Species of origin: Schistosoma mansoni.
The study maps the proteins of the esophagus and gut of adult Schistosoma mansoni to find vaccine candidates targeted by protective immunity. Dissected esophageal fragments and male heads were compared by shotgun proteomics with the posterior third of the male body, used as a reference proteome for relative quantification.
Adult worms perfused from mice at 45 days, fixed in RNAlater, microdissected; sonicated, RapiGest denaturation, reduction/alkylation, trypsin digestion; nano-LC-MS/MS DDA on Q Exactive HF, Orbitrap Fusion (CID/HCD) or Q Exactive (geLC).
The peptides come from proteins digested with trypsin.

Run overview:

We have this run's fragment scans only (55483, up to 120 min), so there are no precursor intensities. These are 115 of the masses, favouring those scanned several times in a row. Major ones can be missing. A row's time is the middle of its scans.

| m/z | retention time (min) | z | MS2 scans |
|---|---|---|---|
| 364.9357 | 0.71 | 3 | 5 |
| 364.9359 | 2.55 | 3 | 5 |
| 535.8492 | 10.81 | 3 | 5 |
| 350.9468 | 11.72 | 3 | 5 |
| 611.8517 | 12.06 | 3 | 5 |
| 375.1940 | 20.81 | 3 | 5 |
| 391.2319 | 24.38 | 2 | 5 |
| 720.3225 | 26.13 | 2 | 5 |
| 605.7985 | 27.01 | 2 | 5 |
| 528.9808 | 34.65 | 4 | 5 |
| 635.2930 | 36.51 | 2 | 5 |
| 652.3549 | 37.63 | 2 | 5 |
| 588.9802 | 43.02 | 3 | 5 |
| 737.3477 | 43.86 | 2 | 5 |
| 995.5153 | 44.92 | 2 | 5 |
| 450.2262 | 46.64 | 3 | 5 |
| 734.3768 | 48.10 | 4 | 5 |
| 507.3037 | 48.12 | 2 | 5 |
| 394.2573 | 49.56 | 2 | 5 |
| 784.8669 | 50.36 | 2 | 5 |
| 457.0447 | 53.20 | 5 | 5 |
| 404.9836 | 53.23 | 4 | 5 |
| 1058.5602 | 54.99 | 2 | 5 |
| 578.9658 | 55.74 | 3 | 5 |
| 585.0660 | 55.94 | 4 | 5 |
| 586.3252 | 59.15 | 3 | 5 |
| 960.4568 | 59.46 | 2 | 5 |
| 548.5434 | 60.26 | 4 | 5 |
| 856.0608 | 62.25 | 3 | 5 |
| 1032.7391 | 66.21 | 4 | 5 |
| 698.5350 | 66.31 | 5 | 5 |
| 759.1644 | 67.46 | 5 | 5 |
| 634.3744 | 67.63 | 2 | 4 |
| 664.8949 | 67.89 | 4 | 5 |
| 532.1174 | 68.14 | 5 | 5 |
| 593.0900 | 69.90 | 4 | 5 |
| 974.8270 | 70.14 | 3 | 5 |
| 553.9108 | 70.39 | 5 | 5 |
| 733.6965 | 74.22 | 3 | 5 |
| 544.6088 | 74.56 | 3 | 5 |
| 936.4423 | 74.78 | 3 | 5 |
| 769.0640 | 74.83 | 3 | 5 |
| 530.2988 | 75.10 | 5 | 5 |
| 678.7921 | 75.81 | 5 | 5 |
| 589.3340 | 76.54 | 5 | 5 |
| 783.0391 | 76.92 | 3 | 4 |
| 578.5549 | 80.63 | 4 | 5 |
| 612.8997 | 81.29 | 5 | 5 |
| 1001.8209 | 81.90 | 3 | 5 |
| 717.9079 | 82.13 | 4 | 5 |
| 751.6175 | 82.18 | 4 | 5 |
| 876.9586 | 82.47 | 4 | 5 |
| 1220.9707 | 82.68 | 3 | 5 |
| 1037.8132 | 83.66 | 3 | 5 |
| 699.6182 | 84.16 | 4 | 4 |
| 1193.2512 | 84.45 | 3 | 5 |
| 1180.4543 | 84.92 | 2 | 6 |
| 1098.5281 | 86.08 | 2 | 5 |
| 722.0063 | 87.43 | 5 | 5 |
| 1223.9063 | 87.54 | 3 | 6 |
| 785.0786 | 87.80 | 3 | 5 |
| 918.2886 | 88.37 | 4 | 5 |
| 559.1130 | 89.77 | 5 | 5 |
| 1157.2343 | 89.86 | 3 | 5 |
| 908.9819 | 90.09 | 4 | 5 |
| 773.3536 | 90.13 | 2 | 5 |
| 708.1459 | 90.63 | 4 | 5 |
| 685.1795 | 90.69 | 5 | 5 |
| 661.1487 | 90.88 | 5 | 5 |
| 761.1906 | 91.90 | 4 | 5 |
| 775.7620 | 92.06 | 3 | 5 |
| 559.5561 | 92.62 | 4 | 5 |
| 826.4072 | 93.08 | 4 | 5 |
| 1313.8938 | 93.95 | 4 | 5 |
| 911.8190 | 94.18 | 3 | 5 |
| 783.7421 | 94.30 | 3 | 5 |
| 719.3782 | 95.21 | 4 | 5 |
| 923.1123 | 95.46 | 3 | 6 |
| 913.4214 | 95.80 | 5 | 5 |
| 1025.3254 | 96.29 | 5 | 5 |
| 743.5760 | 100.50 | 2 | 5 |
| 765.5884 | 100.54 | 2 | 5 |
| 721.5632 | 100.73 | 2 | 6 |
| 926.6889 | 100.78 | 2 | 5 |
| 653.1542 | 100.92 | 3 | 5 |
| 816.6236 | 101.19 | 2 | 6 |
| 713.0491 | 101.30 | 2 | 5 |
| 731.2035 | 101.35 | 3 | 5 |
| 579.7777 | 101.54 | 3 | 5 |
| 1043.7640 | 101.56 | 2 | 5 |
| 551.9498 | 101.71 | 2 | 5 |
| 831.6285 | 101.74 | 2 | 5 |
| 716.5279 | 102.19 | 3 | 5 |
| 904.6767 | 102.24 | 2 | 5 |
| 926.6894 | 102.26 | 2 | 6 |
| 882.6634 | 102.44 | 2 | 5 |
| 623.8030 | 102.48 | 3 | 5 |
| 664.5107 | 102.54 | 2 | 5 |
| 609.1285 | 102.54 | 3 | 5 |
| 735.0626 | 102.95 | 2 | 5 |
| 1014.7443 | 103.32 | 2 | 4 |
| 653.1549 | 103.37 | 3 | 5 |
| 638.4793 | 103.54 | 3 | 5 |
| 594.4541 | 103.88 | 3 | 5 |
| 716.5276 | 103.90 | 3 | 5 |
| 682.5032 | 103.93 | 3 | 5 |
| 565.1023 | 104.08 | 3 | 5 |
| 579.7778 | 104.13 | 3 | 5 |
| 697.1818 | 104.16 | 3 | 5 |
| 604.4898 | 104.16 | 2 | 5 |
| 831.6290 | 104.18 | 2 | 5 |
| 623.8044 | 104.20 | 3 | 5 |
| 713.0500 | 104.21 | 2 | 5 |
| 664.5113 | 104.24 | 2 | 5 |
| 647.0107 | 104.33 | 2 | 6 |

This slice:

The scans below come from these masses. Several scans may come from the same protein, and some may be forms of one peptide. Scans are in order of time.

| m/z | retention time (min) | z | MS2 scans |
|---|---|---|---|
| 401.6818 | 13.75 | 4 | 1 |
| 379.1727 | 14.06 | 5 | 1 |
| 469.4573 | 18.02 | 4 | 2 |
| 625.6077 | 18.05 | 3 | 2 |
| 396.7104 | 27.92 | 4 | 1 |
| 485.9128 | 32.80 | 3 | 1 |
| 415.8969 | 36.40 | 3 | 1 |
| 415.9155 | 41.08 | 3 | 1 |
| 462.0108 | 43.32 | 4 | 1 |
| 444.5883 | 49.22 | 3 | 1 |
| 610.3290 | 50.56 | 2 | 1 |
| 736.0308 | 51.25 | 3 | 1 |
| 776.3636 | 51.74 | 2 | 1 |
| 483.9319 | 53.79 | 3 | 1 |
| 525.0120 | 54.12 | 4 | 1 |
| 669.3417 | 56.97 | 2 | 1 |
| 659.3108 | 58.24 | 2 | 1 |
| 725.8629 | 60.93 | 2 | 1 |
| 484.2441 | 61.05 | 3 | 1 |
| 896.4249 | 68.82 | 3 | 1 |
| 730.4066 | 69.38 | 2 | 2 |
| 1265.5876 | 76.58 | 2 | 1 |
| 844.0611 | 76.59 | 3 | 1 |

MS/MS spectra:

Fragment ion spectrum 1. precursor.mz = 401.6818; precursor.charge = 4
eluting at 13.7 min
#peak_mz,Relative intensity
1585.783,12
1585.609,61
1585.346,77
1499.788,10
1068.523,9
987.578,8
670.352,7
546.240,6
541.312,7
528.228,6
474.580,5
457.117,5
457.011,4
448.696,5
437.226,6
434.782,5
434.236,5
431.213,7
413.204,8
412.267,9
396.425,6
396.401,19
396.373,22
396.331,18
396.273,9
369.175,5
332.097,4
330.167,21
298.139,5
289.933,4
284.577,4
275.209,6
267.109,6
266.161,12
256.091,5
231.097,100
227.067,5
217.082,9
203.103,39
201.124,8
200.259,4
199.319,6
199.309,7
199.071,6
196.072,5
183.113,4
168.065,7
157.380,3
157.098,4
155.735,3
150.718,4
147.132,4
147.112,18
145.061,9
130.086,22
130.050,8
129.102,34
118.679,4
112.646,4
What each peak is:
  147.112 y1+ +K
  275.209 y2+ +K
  412.267 y3+ +H
  541.312 y4+ +E
  670.352 y5+ +E
  231.097 b2+ +TE
  330.167 b3+ +V
  431.213 b4+ +T
  546.240 b5+ +D
  129.102 y1-H2O+
  130.086 y1-NH3+
  413.204 b4-H2O+
  528.228 b5-H2O+
  203.103 a2+
Suggested sequence: TEVTDEDGSEEHKK
Est. probability: 0.99

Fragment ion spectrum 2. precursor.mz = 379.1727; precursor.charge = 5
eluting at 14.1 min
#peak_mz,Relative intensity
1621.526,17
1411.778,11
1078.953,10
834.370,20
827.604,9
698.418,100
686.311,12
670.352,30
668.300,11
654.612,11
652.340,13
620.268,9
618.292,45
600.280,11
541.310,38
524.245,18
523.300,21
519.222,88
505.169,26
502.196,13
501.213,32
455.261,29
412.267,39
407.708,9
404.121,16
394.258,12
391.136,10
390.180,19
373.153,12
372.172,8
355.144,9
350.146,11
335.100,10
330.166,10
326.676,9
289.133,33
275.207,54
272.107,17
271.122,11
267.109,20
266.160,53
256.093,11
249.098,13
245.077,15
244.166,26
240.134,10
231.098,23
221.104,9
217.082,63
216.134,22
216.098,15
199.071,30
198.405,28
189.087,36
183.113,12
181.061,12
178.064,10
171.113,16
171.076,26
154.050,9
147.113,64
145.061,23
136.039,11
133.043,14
Against scan 1, the neutral mass is about 288.13 Da heavier. Recurring here: that scan's y1+, y2+, y3+, y4+ and y5+. Moved by the same mass: that scan's b2+ to 519.222 (b4+ here), b3+ to 618.292 (b5+ here), b5+ to 834.370 (b7+ here).
What each peak is:
  147.113 y1+ +K
  275.207 y2+ +K
  412.267 y3+ +H
  541.310 y4+ +E
  670.352 y5+ +E
  407.708 y7++ +GS
  289.133 b2+ +C[+57.0215]K
  390.180 b3+ +T
  519.222 b4+ +E
  618.292 b5+ +V
  834.370 b7+ +TD
  394.258 y3-H2O+
  523.300 y4-H2O+
  652.340 y5-H2O+
  326.676 y5-H2O++
  271.122 b2-H2O+
  272.107 b2-NH3+
  372.172 b3-H2O+
  373.153 b3-NH3+
  501.213 b4-H2O+
  502.196 b4-NH3+
  600.280 b5-H2O+
  133.043 a1+
  145.061 int(GS)
  189.087 int(TD-CO)
  199.071 int(TD-H2O)
  217.082 int(TD)
  231.098 int(TE)
  245.077 int(DE)
  249.098 int(EH-H2O)
  266.160 int(HK)
  267.109 int(EH)
  330.166 int(TEV)
  524.245 int(EEHK)
Suggested sequence: C[+57.0215]KTEVTDEDGSEEHKK
Est. probability: 0.99

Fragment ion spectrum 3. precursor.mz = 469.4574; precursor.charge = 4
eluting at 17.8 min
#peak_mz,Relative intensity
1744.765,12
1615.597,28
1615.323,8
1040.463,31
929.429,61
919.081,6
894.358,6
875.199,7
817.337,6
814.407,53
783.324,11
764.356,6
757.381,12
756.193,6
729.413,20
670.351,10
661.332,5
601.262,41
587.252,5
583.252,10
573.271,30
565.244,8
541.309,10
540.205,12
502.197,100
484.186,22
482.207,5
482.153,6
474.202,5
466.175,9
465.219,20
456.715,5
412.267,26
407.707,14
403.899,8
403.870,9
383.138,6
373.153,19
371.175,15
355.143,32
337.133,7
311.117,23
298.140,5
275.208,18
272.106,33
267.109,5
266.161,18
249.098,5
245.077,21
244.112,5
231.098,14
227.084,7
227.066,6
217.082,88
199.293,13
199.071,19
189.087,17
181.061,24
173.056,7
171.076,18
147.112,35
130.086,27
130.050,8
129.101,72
Compared with scan 2, the neutral mass is about 17.03 Da lighter. Shared peaks include scan 2's y1+, y2+, y3+, y4+, y5+ and y7++. Shifted by that mass: that scan's b2+ to 272.106, b3+ to 373.153, b4+ to 502.197, b5+ to 601.262, b7+ to 817.337.
What each peak is:
  147.112 y1+ +K
  275.208 y2+ +K
  412.267 y3+ +H
  541.309 y4+ +E
  670.351 y5+ +E
  757.381 y6+ +S
  814.407 y7+ +G
  407.707 y7++
  929.429 y8+ +D
  465.219 y8++
  587.252 y10++ +DE
  272.106 b2+ +C[+39.9949]K
  373.153 b3+ +T
  502.197 b4+ +E
  601.262 b5+ +V
  817.337 b7+ +TD
  129.101 y1-H2O+
  130.086 y1-NH3+
  1040.463 y9-H2O+
  355.143 b3-H2O+
  484.186 b4-H2O+
  583.252 b5-H2O+
  244.112 a2+
  474.202 a4+
  573.271 a5+
  173.056 int(DG)
  189.087 int(TD-CO)
  199.071 int(TD-H2O)
  217.082 int(TD)
  227.066 int(DE-H2O)
  231.098 int(TE)
  245.077 int(DE)
  249.098 int(EH-H2O)
  266.161 int(HK)
  267.109 int(EH)
Suggested sequence: C[+39.9949]KTEVTDEDGSEEHKK
Est. probability: 0.75

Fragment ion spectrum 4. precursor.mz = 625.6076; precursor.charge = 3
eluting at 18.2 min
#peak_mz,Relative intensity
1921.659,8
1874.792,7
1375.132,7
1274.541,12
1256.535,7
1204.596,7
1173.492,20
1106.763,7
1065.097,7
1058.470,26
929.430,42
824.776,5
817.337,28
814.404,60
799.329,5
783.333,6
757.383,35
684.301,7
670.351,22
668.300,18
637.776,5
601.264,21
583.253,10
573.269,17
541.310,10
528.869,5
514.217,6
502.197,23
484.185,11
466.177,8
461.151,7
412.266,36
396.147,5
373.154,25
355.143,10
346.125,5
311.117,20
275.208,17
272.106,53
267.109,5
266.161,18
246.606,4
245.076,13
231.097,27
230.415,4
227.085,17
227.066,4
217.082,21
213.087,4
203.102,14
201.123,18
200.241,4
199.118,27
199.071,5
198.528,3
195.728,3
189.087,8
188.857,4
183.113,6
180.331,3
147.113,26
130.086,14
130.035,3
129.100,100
Against scan 2, the neutral mass is about 17.03 Da lighter. Shared peaks include scan 2's y1+, y2+, y3+, y4+ and y5+. Moved by the same mass: scan 2's b2+ to 272.106, b3+ to 373.154, b4+ to 502.197, b5+ to 601.264, b7+ to 817.337.
What each peak is:
  147.113 y1+ +K
  275.208 y2+ +K
  412.266 y3+ +H
  541.310 y4+ +E
  670.351 y5+ +E
  757.383 y6+ +S
  814.404 y7+ +G
  929.430 y8+ +D
  1058.470 y9+ +E
  1173.492 y10+ +D
  1274.541 y11+ +T
  637.776 y11++
  272.106 b2+ +C[+39.9949]K
  373.154 b3+ +T
  502.197 b4+ +E
  601.264 b5+ +V
  817.337 b7+ +TD
  130.086 y1-NH3+
  1256.535 y11-H2O+
  355.143 b3-H2O+
  484.185 b4-H2O+
  583.253 b5-H2O+
  684.301 b6-H2O+
  799.329 b7-H2O+
  573.269 a5+
  1874.792 p+
  183.113 int(VT-H2O)
  189.087 int(TD-CO)
  199.071 int(TD-H2O)
  201.123 int(VT)
  203.102 int(TE-CO)
  213.087 int(TE-H2O)
  217.082 int(TD)
  227.066 int(DE-H2O)
  231.097 int(TE)
  245.076 int(DE)
  266.161 int(HK)
  267.109 int(EH)
  346.125 int(TDE)
  461.151 int(TDED)
Suggested sequence: C[+39.9949]KTEVTDEDGSEEHKK
Est. probability: 0.75

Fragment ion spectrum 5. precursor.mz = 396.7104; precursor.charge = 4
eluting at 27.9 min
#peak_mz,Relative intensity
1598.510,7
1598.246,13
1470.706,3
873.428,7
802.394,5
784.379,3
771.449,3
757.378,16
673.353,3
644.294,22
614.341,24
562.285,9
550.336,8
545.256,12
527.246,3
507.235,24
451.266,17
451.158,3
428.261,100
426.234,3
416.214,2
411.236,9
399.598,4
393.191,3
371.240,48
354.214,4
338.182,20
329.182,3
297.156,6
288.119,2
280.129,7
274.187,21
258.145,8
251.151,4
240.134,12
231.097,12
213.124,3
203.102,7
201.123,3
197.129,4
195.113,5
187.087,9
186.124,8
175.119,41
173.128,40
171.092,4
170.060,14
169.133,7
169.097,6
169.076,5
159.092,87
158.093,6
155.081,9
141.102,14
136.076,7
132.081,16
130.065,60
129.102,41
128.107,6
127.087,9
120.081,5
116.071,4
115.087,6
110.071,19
What each peak is:
  175.119 y1+ +R
  274.187 y2+ +V
  371.240 y3+ +P
  186.124 y3++
  428.261 y4+ +G
  614.341 y5+ +W
  258.145 b2+ +KE
  416.214 b4+ +SA
  545.256 b5+ +E
  673.353 b6+ +K
  802.394 b7+ +E
  158.093 y1-NH3+
  354.214 y3-NH3+
  411.236 y4-NH3+
  240.134 b2-H2O+
  527.246 b5-H2O+
  784.379 b7-H2O+
  393.191 b7-NH3++
  127.087 int(GP-CO)
  141.102 int(PA-CO)
  155.081 int(GP)
  169.097 int(PA)
  169.133 int(PV-CO)
  197.129 int(PV)
  288.119 int(ESA)
  329.182 int(AEK)
  426.234 int(KEPA)
  159.092 immonium W
Suggested sequence: KESAEKEPAWGPVR
Est. probability: 0.99

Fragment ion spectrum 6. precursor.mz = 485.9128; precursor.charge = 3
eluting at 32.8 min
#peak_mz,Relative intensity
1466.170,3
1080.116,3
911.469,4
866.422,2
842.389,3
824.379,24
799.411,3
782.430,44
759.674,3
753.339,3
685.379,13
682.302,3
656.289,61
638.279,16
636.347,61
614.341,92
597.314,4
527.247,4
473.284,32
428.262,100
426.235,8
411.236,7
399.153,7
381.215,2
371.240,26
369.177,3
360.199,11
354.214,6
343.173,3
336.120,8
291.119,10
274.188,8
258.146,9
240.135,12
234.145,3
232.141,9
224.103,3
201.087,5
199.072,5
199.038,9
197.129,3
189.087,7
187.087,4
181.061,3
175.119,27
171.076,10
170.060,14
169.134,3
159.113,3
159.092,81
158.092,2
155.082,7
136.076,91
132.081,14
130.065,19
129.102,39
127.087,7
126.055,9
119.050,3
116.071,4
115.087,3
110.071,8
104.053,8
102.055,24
Compared with scan 5, the neutral mass is about 128.10 Da lighter. The peaks in common include scan 5's y1+, y2+, y3+, y4+ and y5+.
What each peak is:
  175.119 y1+ +R
  274.188 y2+ +V
  371.240 y3+ +P
  428.262 y4+ +G
  614.341 y5+ +W
  685.379 y6+ +A
  782.430 y7+ +P
  911.469 y8+ +E
  842.389 b8+
  158.092 y1-NH3+
  354.214 y3-NH3+
  411.236 y4-NH3+
  597.314 y5-NH3+
  199.072 b2-H2O+
  399.153 b4-H2O+
  527.247 b5-H2O+
  656.289 b6-H2O+
  753.339 b7-H2O+
  824.379 b8-H2O+
  102.055 a1+
  189.087 a2+
  127.087 int(GP-CO)
  155.082 int(GP)
  169.134 int(PV-CO)
  197.129 int(PV)
  201.087 int(AE)
  240.135 int(EK-H2O)
  258.146 int(EK)
  426.235 int(KEPA)
  159.092 immonium W
Suggested sequence: ESAEKEPAWGPVR
Est. probability: 0.99

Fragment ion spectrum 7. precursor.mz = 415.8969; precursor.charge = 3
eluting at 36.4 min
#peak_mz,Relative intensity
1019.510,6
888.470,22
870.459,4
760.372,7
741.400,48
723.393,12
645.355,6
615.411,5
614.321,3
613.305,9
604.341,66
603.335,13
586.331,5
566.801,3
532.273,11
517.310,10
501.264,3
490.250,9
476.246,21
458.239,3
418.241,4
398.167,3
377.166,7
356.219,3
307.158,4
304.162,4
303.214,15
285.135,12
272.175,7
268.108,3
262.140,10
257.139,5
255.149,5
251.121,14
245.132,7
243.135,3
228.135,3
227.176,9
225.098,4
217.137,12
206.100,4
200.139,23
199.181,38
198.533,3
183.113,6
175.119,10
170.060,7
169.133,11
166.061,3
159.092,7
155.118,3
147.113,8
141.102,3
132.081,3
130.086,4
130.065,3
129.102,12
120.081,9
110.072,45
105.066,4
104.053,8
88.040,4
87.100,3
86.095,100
What each peak is:
  147.113 y1+ +K
  303.214 y2+ +R
  418.241 y3+ +D
  517.310 y4+ +V
  604.341 y5+ +S
  741.400 y6+ +H
  888.470 y7+ +F
  1019.510 y8+ +M
  566.801 y9++ +L
  227.176 b2+ +LL
  129.102 y1-H2O+
  130.086 y1-NH3+
  586.331 y5-H2O+
  723.393 y6-H2O+
  870.459 y7-H2O+
  199.181 a2+
  217.137 int(LM-CO)
  225.098 int(HS)
  245.132 int(LM)
  257.139 int(FH-CO)
  285.135 int(FH)
  458.239 int(SVDR)
  86.095 immonium L/I
  88.040 immonium D
  104.053 immonium M
  110.072 immonium H
  120.081 immonium F
Suggested sequence: LLMFHSVDRK
Est. probability: 0.99

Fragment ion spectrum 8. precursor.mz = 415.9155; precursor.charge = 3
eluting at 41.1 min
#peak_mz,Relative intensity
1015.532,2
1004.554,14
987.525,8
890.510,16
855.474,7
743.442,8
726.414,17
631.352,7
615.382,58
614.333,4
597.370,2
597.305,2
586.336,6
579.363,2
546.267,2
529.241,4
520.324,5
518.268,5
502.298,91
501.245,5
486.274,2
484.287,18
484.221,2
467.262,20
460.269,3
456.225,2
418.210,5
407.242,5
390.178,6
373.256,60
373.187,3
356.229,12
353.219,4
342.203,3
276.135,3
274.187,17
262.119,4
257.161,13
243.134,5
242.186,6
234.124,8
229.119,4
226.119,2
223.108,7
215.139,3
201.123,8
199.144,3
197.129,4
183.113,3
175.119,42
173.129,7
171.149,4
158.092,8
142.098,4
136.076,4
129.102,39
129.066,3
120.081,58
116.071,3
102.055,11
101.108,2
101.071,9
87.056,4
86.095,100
What each peak is:
  175.119 y1+ +R
  274.187 y2+ +V
  373.256 y3+ +V
  502.298 y4+ +E
  615.382 y5+ +L
  743.442 y6+ +Q
  890.510 y7+ +F
  1004.554 y8+ +N
  242.186 b2+ +IK
  356.229 b3+ +N
  631.352 b5+ +FQ
  158.092 y1-NH3+
  257.161 y2-NH3+
  484.287 y4-H2O+
  597.370 y5-H2O+
  726.414 y6-NH3+
  987.525 y8-NH3+
  486.274 b4-NH3+
  614.333 b5-NH3+
  855.474 b7-H2O+
  171.149 int(VV-CO)
  199.144 int(VV)
  201.123 int(EV-CO)
  215.139 int(LE-CO)
  229.119 int(EV)
  234.124 int(NF-CO)
  243.134 int(LE)
  262.119 int(NF)
  276.135 int(FQ)
  342.203 int(LEV)
  390.178 int(NFQ)
  518.268 int(KNFQ)
  86.095 immonium L/I
  87.056 immonium N
  101.071 immonium Q
  101.108 immonium K
  102.055 immonium E
  120.081 immonium F
Suggested sequence: IKNFQLEVVR
Est. probability: 0.99

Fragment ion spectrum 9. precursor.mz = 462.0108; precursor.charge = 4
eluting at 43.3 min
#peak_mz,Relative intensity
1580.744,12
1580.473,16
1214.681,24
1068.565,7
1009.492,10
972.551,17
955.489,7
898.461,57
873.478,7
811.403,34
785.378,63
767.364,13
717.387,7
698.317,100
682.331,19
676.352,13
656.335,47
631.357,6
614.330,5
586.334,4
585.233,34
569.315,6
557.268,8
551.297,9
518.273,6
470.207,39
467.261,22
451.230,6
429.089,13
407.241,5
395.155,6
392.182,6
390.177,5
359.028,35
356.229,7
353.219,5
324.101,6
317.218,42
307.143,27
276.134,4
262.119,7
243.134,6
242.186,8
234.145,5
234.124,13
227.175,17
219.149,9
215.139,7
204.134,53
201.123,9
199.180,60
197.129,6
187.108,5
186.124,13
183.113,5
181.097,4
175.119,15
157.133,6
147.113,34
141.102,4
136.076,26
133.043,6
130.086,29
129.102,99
Compared with scan 8, the neutral mass is about 599.29 Da heavier. The peaks in common include scan 8's b2+, b3+ and b5+. Moved by the same mass: scan 8's y5+ to 1214.681 (y11+ here).
What each peak is:
  147.113 y1+ +K
  204.134 y2+ +G
  317.218 y3+ +I
  551.297 y10++
  1214.681 y11+ +L
  242.186 b2+ +IK
  356.229 b3+ +N
  631.357 b5+ +FQ
  873.478 b7+ +LE
  972.551 b8+ +V
  129.102 y1-H2O+
  130.086 y1-NH3+
  186.124 y2-H2O+
  187.108 y2-NH3+
  614.330 b5-NH3+
  390.177 int(NFQ)
  518.273 int(KNFQ)
Suggested sequence: IKNFQLEVVRGEDIGK
Est. probability: 0.99

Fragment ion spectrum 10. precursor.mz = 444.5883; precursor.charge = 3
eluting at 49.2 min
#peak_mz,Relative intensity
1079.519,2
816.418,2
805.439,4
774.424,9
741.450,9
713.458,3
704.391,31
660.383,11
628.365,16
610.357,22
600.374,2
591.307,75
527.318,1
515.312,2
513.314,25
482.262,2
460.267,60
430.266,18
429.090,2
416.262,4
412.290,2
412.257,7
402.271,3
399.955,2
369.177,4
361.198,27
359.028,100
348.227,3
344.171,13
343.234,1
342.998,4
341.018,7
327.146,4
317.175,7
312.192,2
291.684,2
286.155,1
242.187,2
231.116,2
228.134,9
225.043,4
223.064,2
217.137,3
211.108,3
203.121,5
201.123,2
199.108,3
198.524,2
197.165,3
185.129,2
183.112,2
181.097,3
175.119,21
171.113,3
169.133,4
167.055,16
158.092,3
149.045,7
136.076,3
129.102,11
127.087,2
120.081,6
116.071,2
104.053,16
What each peak is:
  175.119 y1+ +R
  361.198 y2+ +W
  460.267 y3+ +V
  591.307 y4+ +M
  704.391 y5+ +L
  805.439 y6+ +T
  242.187 b2+ +KI
  343.234 b3+ +T
  430.266 b4+ +S
  527.318 b5+ +P
  628.365 b6+ +T
  741.450 b7+ +L
  158.092 y1-NH3+
  344.171 y2-NH3+
  412.257 b4-H2O+
  610.357 b6-H2O+
  402.271 a4+
  600.374 a6+
  713.458 a7+
  171.113 int(PT-CO)
  181.097 int(PT-H2O)
  199.108 int(PT)
  203.121 int(MV-CO)
  231.116 int(MV)
  286.155 int(VW)
  312.192 int(PTL)
  104.053 immonium M
Suggested sequence: KITSPTLMVWR
Est. probability: 0.99

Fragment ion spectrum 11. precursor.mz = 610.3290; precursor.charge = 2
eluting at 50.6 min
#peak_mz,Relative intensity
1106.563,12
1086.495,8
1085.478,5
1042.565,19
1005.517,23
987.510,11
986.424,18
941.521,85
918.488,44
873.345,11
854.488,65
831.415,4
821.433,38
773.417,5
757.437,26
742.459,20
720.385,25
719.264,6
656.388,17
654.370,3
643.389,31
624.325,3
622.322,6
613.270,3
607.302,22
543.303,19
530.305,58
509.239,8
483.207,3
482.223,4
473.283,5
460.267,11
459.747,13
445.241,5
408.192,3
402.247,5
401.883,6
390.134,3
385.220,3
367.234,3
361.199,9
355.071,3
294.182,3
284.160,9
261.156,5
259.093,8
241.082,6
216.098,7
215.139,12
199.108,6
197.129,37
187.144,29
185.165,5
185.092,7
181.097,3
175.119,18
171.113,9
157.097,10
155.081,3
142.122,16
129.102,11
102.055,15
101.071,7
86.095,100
Compared with scan 10, this peptide measures about 112.10 Da lighter. The peaks in common include scan 10's y1+, y2+ and y3+.
What each peak is:
  175.119 y1+ +R
  361.199 y2+ +W
  460.267 y3+ +V
  607.302 y4+ +M[+15.9949]
  720.385 y5+ +L
  821.433 y6+ +T
  918.488 y7+ +P
  459.747 y7++
  1005.517 y8+ +S
  1106.563 y9+ +T
  215.139 b2+ +IT
  543.303 y4-CH4SO+
  656.388 y5-CH4SO+
  757.437 y6-CH4SO+
  854.488 y7-CH4SO+
  941.521 y8-CH4SO+
  987.510 y8-H2O+
  1042.565 y9-CH4SO+
  197.129 b2-H2O+
  284.160 b3-H2O+
  187.144 a2+
  157.097 int(SP-CO)
  171.113 int(PT-CO)
  181.097 int(PT-H2O)
  185.092 int(SP)
  199.108 int(PT)
  86.095 immonium L/I
Suggested sequence: ITSPTLM[+15.9949]VWR
Est. probability: 0.99

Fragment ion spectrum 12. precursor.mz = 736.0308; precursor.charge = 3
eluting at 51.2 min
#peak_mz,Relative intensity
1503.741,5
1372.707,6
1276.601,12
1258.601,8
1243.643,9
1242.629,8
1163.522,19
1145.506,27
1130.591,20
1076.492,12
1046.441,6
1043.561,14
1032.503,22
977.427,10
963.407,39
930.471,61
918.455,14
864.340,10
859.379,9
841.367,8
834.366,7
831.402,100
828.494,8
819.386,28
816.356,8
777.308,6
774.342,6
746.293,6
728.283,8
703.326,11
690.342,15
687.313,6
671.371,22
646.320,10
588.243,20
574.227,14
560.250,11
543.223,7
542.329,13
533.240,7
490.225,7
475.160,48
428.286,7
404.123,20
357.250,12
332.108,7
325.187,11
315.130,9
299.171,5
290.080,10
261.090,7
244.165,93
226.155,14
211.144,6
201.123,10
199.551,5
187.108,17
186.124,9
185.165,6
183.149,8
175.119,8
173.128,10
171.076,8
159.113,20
What each peak is:
  244.165 y2+ +PK
  357.250 y3+ +L
  428.286 y4+ +A
  542.329 y5+ +N
  671.371 y6+ +E
  831.402 y7+ +C[+57.0215]
  930.471 y8+ +V
  1043.561 y9+ +L
  1130.591 y10+ +S
  1372.707 y12+ +EI
  1503.741 y13+ +M
  187.108 b2+ +VS
  703.326 b7+
  834.366 b8+ +M
  963.407 b9+ +E
  1076.492 b10+ +I
  1163.522 b11+ +S
  1276.601 b12+ +L
  226.155 y2-H2O+
  816.356 b8-H2O+
  1145.506 b11-H2O+
  1258.601 b12-H2O+
  159.113 a2+
  173.128 int(IS-CO)
  183.149 int(LP-CO)
  186.124 int(GK)
  201.123 int(IS)
  211.144 int(LP)
  261.090 int(ME)
  290.080 int(C[+57.0215]E)
  299.171 int(NAL)
  315.130 int(ENA)
  332.108 int(SDE)
  404.123 int(C[+57.0215]EN)
  475.160 int(C[+57.0215]ENA)
Suggested sequence: VSDESGKMEISLVC[+57.0215]ENALPK
Est. probability: 0.99

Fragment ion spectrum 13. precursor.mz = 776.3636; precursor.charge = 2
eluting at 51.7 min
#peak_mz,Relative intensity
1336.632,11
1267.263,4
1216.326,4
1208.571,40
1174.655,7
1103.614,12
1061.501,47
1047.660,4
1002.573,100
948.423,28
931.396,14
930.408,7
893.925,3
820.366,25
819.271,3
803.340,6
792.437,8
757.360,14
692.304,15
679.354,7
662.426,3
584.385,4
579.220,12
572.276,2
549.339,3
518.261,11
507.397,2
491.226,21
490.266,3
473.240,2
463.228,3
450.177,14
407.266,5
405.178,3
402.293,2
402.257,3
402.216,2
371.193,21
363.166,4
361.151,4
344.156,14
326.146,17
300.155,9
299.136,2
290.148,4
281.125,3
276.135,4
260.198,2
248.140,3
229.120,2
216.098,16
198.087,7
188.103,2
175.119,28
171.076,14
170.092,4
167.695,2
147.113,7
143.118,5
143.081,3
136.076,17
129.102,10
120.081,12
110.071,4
What each peak is:
  175.119 y1+ +R
  290.148 y2+ +D
  450.177 y3+ +C[+57.0215]
  579.220 y4+ +E
  692.304 y5+ +L
  820.366 y6+ +Q
  948.423 y7+ +Q
  1061.501 y8+ +L
  1208.571 y9+ +F
  1336.632 y10+ +Q
  216.098 b2+ +[+57.0215]-AS
  344.156 b3+ +Q
  491.226 b4+ +F
  803.340 y6-NH3+
  930.408 y7-H2O+
  931.396 y7-NH3+
  198.087 b2-H2O+
  326.146 b3-H2O+
  188.103 a2+
  463.228 a4+
  248.140 int(QF-CO)
  276.135 int(QF)
  363.166 int(SQF)
  371.193 int(QLE)
  120.081 immonium F
Suggested sequence: [+57.0215]-ASQFLQQLEC[+57.0215]DR
Est. probability: 0.70

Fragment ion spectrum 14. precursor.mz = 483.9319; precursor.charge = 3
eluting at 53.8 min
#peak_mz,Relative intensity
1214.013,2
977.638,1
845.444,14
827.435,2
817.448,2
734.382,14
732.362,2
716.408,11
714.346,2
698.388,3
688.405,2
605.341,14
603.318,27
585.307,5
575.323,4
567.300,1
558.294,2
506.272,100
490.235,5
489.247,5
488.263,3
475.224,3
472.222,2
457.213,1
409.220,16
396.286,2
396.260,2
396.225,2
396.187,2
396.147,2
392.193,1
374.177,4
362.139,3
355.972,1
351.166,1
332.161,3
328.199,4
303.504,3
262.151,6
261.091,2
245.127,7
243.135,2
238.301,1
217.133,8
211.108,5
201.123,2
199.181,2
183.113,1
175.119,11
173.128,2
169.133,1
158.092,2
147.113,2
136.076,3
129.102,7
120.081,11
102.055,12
What each peak is:
  175.119 y1+ +R
  262.151 y2+ +S
  409.220 y3+ +F
  506.272 y4+ +P
  605.341 y5+ +V
  734.382 y6+ +E
  490.235 b4+
  603.318 b5+ +L
  716.408 b6+ +I
  845.444 b7+ +E
  158.092 y1-NH3+
  245.127 y2-NH3+
  392.193 y3-NH3+
  488.263 y4-H2O+
  489.247 y4-NH3+
  472.222 b4-H2O+
  585.307 b5-H2O+
  698.388 b6-H2O+
  827.435 b7-H2O+
  575.323 a5+
  688.405 a6+
  817.448 a7+
  243.135 int(EL)
  261.091 int(ME)
  332.161 int(PFS)
  362.139 int(TME)
  374.177 int(MEL)
  475.224 int(TMEL)
  102.055 immonium E
  120.081 immonium F
Suggested sequence: KTMELIEVPFSR
Est. probability: 0.99

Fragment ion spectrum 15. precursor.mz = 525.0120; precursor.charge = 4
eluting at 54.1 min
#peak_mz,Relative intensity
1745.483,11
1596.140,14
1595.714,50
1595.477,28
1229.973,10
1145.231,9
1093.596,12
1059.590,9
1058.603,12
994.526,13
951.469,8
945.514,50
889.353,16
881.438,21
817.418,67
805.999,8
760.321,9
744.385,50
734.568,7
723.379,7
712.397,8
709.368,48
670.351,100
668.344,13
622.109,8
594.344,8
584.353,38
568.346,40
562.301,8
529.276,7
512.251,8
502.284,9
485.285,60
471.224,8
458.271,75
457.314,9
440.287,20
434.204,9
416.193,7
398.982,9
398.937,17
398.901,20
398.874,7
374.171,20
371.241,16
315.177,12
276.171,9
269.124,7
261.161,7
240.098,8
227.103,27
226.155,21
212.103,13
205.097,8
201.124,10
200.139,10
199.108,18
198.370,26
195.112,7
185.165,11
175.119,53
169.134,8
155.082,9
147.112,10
What each peak is:
  175.119 y1+ +R
  502.284 y4+ +RNG
  276.171 b2+ +FK
  562.301 b5+ +ASQ
  709.368 b6+ +F
  760.321 y6-NH3+
  889.353 y7-NH3+
Suggested sequence: FKASQFLQQLEC[+57.0215]DRNGR
Est. probability: 0.90

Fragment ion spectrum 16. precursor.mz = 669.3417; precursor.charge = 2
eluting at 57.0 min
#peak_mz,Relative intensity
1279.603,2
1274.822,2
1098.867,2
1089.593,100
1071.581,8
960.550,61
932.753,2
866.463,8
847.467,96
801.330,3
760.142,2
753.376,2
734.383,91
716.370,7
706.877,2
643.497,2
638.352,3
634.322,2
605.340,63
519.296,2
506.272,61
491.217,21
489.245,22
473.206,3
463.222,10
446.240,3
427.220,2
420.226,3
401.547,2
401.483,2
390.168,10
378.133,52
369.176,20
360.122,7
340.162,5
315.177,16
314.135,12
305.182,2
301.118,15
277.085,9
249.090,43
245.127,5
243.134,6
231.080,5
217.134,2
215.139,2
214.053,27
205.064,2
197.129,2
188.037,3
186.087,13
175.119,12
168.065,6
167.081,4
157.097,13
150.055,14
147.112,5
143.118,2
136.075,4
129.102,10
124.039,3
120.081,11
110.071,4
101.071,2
Relative to scan 14, the neutral mass is about 112.11 Da lighter. Recurring here: that scan's y1+, y4+, y5+ and y6+. Shifted by that mass: that scan's b4+ to 378.133 (b3+ here), b5+ to 491.217 (b4+ here).
What each peak is:
  175.119 y1+ +R
  506.272 y4+ +PFS
  605.340 y5+ +V
  734.383 y6+ +E
  847.467 y7+ +I
  960.550 y8+ +L
  1089.593 y9+ +E
  249.090 b2+ +TM[+15.9949]
  378.133 b3+ +E
  491.217 b4+ +L
  245.127 y2-NH3+
  489.245 y4-NH3+
  716.370 y6-H2O+
  1071.581 y9-H2O+
  231.080 b2-H2O+
  314.135 b3-CH4SO+
  360.122 b3-H2O+
  427.220 b4-CH4SO+
  473.206 b4-H2O+
  463.222 a4+
  197.129 int(VP)
  215.139 int(EL-CO)
  243.134 int(EL)
  277.085 int(M[+15.9949]E)
  390.168 int(M[+15.9949]EL)
  120.081 immonium F
Suggested sequence: TM[+15.9949]ELIEVPFSR
Est. probability: 0.99

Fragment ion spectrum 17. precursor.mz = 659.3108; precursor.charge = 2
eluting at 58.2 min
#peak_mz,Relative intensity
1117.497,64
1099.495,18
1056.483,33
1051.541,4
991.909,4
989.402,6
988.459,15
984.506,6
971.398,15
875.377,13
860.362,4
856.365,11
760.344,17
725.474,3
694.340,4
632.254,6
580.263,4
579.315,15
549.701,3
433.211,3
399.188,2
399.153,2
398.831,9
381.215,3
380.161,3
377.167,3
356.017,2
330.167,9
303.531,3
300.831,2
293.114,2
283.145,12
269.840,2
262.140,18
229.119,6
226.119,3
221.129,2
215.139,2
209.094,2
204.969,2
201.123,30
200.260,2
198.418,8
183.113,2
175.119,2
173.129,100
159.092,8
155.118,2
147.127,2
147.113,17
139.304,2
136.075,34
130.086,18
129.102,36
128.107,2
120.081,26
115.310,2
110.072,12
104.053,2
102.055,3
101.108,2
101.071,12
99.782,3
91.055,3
What each peak is:
  147.113 y1+ +K
  262.140 y2+ +D
  399.153 y3+ +D[+21.9819]
  760.344 y6+ +TFL
  875.377 y7+ +D
  988.459 y8+ +L
  1117.497 y9+ +E
  201.123 b2+ +TV
  330.167 b3+ +E
  1056.483 b9+
  129.102 y1-H2O+
  130.086 y1-NH3+
  1099.495 y9-H2O+
  183.113 b2-H2O+
  173.129 a2+
  229.119 int(VE)
  101.108 immonium K
  102.055 immonium E
  120.081 immonium F
Suggested sequence: TVELDTFLDDK with a sodium ion in place of a proton (+21.982 Da) (unlocalised)
Est. probability: 0.90

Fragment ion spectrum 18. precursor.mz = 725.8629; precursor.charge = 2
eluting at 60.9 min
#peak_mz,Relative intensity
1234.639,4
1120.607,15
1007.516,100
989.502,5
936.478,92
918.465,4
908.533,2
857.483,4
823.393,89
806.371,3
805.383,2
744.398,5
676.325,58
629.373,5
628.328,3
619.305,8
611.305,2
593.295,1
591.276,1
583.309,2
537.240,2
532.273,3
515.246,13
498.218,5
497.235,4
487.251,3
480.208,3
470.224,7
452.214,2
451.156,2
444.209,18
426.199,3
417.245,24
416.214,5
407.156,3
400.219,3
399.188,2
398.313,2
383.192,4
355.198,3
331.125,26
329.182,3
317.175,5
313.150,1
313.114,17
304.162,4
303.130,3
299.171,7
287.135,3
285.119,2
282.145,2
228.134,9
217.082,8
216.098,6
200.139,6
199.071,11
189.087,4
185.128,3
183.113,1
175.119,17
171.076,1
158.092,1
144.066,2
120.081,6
What each peak is:
  175.119 y1+ +R
  304.162 y2+ +E
  417.245 y3+ +I
  532.273 y4+ +D
  619.305 y5+ +S
  676.325 y6+ +G
  823.393 y7+ +F
  936.478 y8+ +L
  1007.516 y9+ +A
  1120.607 y10+ +L
  1234.639 y11+ +N
  217.082 b2+ +DT
  331.125 b3+ +N
  444.209 b4+ +L
  515.246 b5+ +A
  628.328 b6+ +L
  158.092 y1-NH3+
  287.135 y2-NH3+
  400.219 y3-NH3+
  805.383 y7-H2O+
  806.371 y7-NH3+
  918.465 y8-H2O+
  989.502 y9-H2O+
  199.071 b2-H2O+
  313.114 b3-H2O+
  426.199 b4-H2O+
  497.235 b5-H2O+
  498.218 b5-NH3+
  611.305 b6-NH3+
  189.087 a2+
  303.130 a3+
  416.214 a4+
  487.251 a5+
  185.128 int(LA)
  200.139 int(NL-CO)
  216.098 int(TN)
  228.134 int(NL)
  299.171 int(NLA)
  329.182 int(TNL)
  407.156 int(FGSD)
  120.081 immonium F
Suggested sequence: DTNLALFGSDIER
Est. probability: 0.99

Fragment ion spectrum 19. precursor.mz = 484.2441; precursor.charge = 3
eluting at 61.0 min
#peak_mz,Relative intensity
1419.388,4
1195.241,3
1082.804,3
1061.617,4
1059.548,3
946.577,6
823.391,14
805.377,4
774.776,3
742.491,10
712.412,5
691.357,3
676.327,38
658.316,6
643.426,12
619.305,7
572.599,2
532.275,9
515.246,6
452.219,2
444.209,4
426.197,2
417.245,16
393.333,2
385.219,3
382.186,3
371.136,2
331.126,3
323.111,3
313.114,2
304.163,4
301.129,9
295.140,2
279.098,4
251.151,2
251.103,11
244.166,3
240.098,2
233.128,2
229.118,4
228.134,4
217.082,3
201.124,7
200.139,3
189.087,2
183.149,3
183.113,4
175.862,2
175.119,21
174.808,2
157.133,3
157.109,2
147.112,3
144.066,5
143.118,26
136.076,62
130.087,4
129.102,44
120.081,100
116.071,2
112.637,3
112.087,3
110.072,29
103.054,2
The same neutral mass as scan 18, at another charge and at about the same time. The peaks in common include that scan's b5+, y1+, y2+, y3+, y4+, y5+, y6+ and y7+.
What each peak is:
  175.119 y1+ +R
  304.163 y2+ +E
  417.245 y3+ +I
  532.275 y4+ +D
  619.305 y5+ +S
  676.327 y6+ +G
  823.391 y7+ +F
  217.082 b2+ +DT
  331.126 b3+ +N
  444.209 b4+ +L
  515.246 b5+ +A
  157.109 y1-H2O+
  658.316 y6-H2O+
  805.377 y7-H2O+
  313.114 b3-H2O+
  426.197 b4-H2O+
  189.087 a2+
  200.139 int(NL-CO)
  201.124 int(DI-CO)
  228.134 int(NL)
  229.118 int(DI)
  112.087 immonium R-NH3
  120.081 immonium F
Suggested sequence: DTNLALFGSDIER
Est. probability: 0.99

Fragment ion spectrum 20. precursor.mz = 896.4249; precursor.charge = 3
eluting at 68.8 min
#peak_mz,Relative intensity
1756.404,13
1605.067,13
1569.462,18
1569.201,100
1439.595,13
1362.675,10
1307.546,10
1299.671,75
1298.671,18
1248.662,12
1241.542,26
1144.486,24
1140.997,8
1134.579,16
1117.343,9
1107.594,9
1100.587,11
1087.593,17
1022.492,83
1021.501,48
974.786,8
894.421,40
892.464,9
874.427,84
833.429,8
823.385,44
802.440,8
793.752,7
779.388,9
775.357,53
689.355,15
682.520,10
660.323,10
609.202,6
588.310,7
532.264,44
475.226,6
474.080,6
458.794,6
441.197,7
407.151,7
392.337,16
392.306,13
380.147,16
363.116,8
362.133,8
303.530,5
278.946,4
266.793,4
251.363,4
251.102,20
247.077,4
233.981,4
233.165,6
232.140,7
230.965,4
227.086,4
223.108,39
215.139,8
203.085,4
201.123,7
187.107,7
What each peak is:
  232.140 y2+ +GR
  532.264 y4+ +WN
  823.385 y6+ +YQ
  894.421 y7+ +A
  1022.492 y8+ +Q
  1439.595 y12+
  660.323 b6+
  775.357 b7+ +D
  874.427 b8+ +V
  1021.501 b9+ +F
  1134.579 b10+ +I
  1362.675 b12+ +LD
  1307.546 y11-NH3+
  201.123 int(SL)
  247.077 int(DM)
Suggested sequence: RSLDSTDVFILDMGNQAYQWNGR via the M+1 peak
Est. probability: 0.75
Alternative assignments: RSLDSTDVFILDMGN[+0.9840]QAYQWNGR 0.20
The 1 Da shift has two readings: isotope or deamidation.

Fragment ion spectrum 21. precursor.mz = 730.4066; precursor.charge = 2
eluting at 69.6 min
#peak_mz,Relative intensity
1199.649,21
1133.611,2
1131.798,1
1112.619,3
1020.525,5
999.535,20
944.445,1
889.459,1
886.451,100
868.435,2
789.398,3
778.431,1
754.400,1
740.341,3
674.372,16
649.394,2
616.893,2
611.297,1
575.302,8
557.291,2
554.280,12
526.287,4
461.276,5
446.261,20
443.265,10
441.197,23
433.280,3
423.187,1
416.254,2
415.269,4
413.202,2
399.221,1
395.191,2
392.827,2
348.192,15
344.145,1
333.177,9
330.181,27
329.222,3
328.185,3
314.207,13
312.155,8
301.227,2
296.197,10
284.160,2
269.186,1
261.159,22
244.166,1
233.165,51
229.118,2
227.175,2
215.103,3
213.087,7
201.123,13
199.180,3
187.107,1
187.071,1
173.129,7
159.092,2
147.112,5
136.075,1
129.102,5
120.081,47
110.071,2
What each peak is:
  147.112 y1+ +K
  333.177 y3+ +GE
  446.261 y4+ +I
  575.302 y5+ +E
  674.372 y6+ +V
  789.398 y7+ +D
  886.451 y8+ +P
  999.535 y9+ +L
  1112.619 y10+ +L
  1199.649 y11+ +S
  261.159 b2+ +FI
  348.192 b3+ +S
  461.276 b4+ +L
  129.102 y1-H2O+
  557.291 y5-H2O+
  868.435 y8-H2O+
  330.181 b3-H2O+
  443.265 b4-H2O+
  233.165 a2+
  433.280 a4+
  173.129 int(IS-CO)
  187.071 int(GE)
  187.107 int(DV-CO)
  199.180 int(LL-CO)
  201.123 int(IS)
  213.087 int(PD)
  215.103 int(DV)
  227.175 int(LL)
  229.118 int(VE)
  296.197 int(ISL-H2O)
  312.155 int(PDV)
  314.207 int(ISL)
  344.145 int(DVE)
  399.221 int(VEIG)
  441.197 int(PDVE)
  554.280 int(PDVEI)
  120.081 immonium F
Suggested sequence: FISLLPDVEIGEK
Est. probability: 0.99

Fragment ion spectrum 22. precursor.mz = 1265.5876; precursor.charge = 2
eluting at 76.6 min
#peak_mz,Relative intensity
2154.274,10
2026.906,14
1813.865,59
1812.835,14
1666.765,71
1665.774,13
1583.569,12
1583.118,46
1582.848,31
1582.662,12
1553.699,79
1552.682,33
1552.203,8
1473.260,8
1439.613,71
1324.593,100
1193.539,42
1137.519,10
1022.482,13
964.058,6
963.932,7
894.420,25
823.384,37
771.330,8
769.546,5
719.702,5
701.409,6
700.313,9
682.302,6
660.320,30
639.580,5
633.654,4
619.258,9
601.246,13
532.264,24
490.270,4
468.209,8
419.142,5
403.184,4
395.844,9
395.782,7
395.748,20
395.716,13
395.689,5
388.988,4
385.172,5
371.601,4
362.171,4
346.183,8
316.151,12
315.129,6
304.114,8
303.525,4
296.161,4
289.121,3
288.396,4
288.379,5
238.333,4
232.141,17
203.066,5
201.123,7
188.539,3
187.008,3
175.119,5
What each peak is:
  175.119 y1+ +R
  232.141 y2+ +G
  346.183 y3+ +N
  532.264 y4+ +W
  660.320 y5+ +Q
  823.384 y6+ +Y
  894.420 y7+ +A
  1022.482 y8+ +Q
  1193.539 y10+ +GN
  1324.593 y11+ +M
  1439.613 y12+ +D
  1552.682 y13+ +L
  1665.774 y14+ +I
  1812.835 y15+ +F
  201.123 b2+ +SL
  316.151 b3+ +D
  403.184 b4+ +S
  619.258 b6+ +TD
  385.172 b4-H2O+
  601.246 b6-H2O+
  700.313 b7-H2O+
  203.066 int(DS)
  304.114 int(DST)
  362.171 int(DVF)
  419.142 int(DSTD)
Suggested sequence: SLDSTDVFILDMGNQAYQWNGR
Est. probability: 0.99

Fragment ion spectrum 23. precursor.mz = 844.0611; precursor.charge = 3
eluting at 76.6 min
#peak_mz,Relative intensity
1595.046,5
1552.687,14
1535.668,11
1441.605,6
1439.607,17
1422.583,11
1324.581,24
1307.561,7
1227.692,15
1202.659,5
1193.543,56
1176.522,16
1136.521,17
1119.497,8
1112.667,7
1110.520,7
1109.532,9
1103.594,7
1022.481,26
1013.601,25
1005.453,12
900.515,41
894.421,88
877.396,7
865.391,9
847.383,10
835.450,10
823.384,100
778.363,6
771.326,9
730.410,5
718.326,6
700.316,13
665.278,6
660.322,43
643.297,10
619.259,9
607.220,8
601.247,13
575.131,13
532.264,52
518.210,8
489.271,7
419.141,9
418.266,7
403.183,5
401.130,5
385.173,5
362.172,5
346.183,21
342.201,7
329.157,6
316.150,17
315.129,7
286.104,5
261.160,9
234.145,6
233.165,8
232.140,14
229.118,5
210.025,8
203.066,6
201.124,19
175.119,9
The same neutral mass as scan 22, at another charge and at about the same time. Recurring here: that scan's y5+, y6+, y7+, y8+, y10+, y11+, y12+ and y13+.
What each peak is:
  175.119 y1+ +R
  232.140 y2+ +G
  346.183 y3+ +N
  532.264 y4+ +W
  660.322 y5+ +Q
  823.384 y6+ +Y
  894.421 y7+ +A
  1022.481 y8+ +Q
  1136.521 y9+ +N
  1193.543 y10+ +G
  1324.581 y11+ +M
  1439.607 y12+ +D
  1552.687 y13+ +L
  201.124 b2+ +SL
  316.150 b3+ +D
  403.183 b4+ +S
  619.259 b6+ +TD
  718.326 b7+ +V
  865.391 b8+ +F
  329.157 y3-NH3+
  643.297 y5-NH3+
  877.396 y7-NH3+
  1005.453 y8-NH3+
  1119.497 y9-NH3+
  1176.522 y10-NH3+
  1307.561 y11-NH3+
  1422.583 y12-NH3+
  1535.668 y13-NH3+
  385.173 b4-H2O+
  601.247 b6-H2O+
  700.316 b7-H2O+
  847.383 b8-H2O+
  203.066 int(DS)
  229.118 int(LD)
  233.165 int(FI-CO)
  261.160 int(FI)
  342.201 int(ILD)
  362.172 int(DVF)
  419.141 int(DSTD)
  489.271 int(FILD)
Suggested sequence: SLDSTDVFILDMGNQAYQWNGR
Est. probability: 0.99

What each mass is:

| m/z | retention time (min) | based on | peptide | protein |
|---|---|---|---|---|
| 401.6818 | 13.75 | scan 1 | TEVTDEDGSEEHKK | Putative gelsolin (G4VIJ1) |
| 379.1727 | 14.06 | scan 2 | C[+57.0215]KTEVTDEDGSEEHKK | Putative gelsolin (G4VIJ1) |
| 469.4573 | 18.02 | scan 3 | C[+39.9949]KTEVTDEDGSEEHKK (uncertain) | Putative gelsolin (G4VIJ1), if the peptide is right |
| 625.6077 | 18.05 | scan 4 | C[+39.9949]KTEVTDEDGSEEHKK (uncertain) | Putative gelsolin (G4VIJ1), if the peptide is right |
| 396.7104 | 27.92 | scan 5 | KESAEKEPAWGPVR | Putative gelsolin (G4VIJ1) |
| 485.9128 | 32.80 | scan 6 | ESAEKEPAWGPVR | Putative gelsolin (G4VIJ1) |
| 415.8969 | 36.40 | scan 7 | LLMFHSVDRK | Putative gelsolin (G4VIJ1) |
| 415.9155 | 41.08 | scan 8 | IKNFQLEVVR | Putative gelsolin (G4VIJ1) |
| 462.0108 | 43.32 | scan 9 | IKNFQLEVVRGEDIGK | Putative gelsolin (G4VIJ1) |
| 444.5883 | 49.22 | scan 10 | KITSPTLMVWR | Putative gelsolin (G4VIJ1) |
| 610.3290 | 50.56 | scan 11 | ITSPTLM[+15.9949]VWR | Putative gelsolin (G4VIJ1) |
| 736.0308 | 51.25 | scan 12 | VSDESGKMEISLVC[+57.0215]ENALPK | Putative gelsolin (G4VIJ1) |
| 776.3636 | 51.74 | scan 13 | [+57.0215]-ASQFLQQLEC[+57.0215]DR (uncertain) | Putative gelsolin (G4VIJ1), if the peptide is right |
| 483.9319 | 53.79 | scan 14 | KTMELIEVPFSR | Putative gelsolin (G4VIJ1) |
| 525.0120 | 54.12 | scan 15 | FKASQFLQQLEC[+57.0215]DRNGR | Putative gelsolin (G4VIJ1) |
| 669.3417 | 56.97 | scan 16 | TM[+15.9949]ELIEVPFSR | Putative gelsolin (G4VIJ1) |
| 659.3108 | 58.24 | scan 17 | TVELDTFLDDK, carrying a sodium ion in place of a proton (+21.982 Da) at an undetermined site | Putative gelsolin (G4VIJ1) |
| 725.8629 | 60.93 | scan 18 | DTNLALFGSDIER | Putative gelsolin (G4VIJ1) |
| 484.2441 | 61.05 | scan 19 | DTNLALFGSDIER | Putative gelsolin (G4VIJ1) |
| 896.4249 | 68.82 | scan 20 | RSLDSTDVFILDMGNQAYQWNGR via the M+1 peak (uncertain) | Putative gelsolin (G4VIJ1) |
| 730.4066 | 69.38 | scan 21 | FISLLPDVEIGEK | Putative gelsolin (G4VIJ1) |
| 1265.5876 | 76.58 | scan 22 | SLDSTDVFILDMGNQAYQWNGR | Putative gelsolin (G4VIJ1) |
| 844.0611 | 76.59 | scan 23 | SLDSTDVFILDMGNQAYQWNGR | Putative gelsolin (G4VIJ1) |

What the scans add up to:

- Scans 1, 2, 5, 6, 7, 8, 9, 10, 11, 12, 14, 15, 16, 17, 18, 19, 20, 21, 22 and 23: 18 peptides of Putative gelsolin (G4VIJ1). These scans cover residues 14-26, 30-70, 113-123, 168-211, 219-264 and 277-296 of its 364 residues. Scans 3, 4 and 13 may belong here too.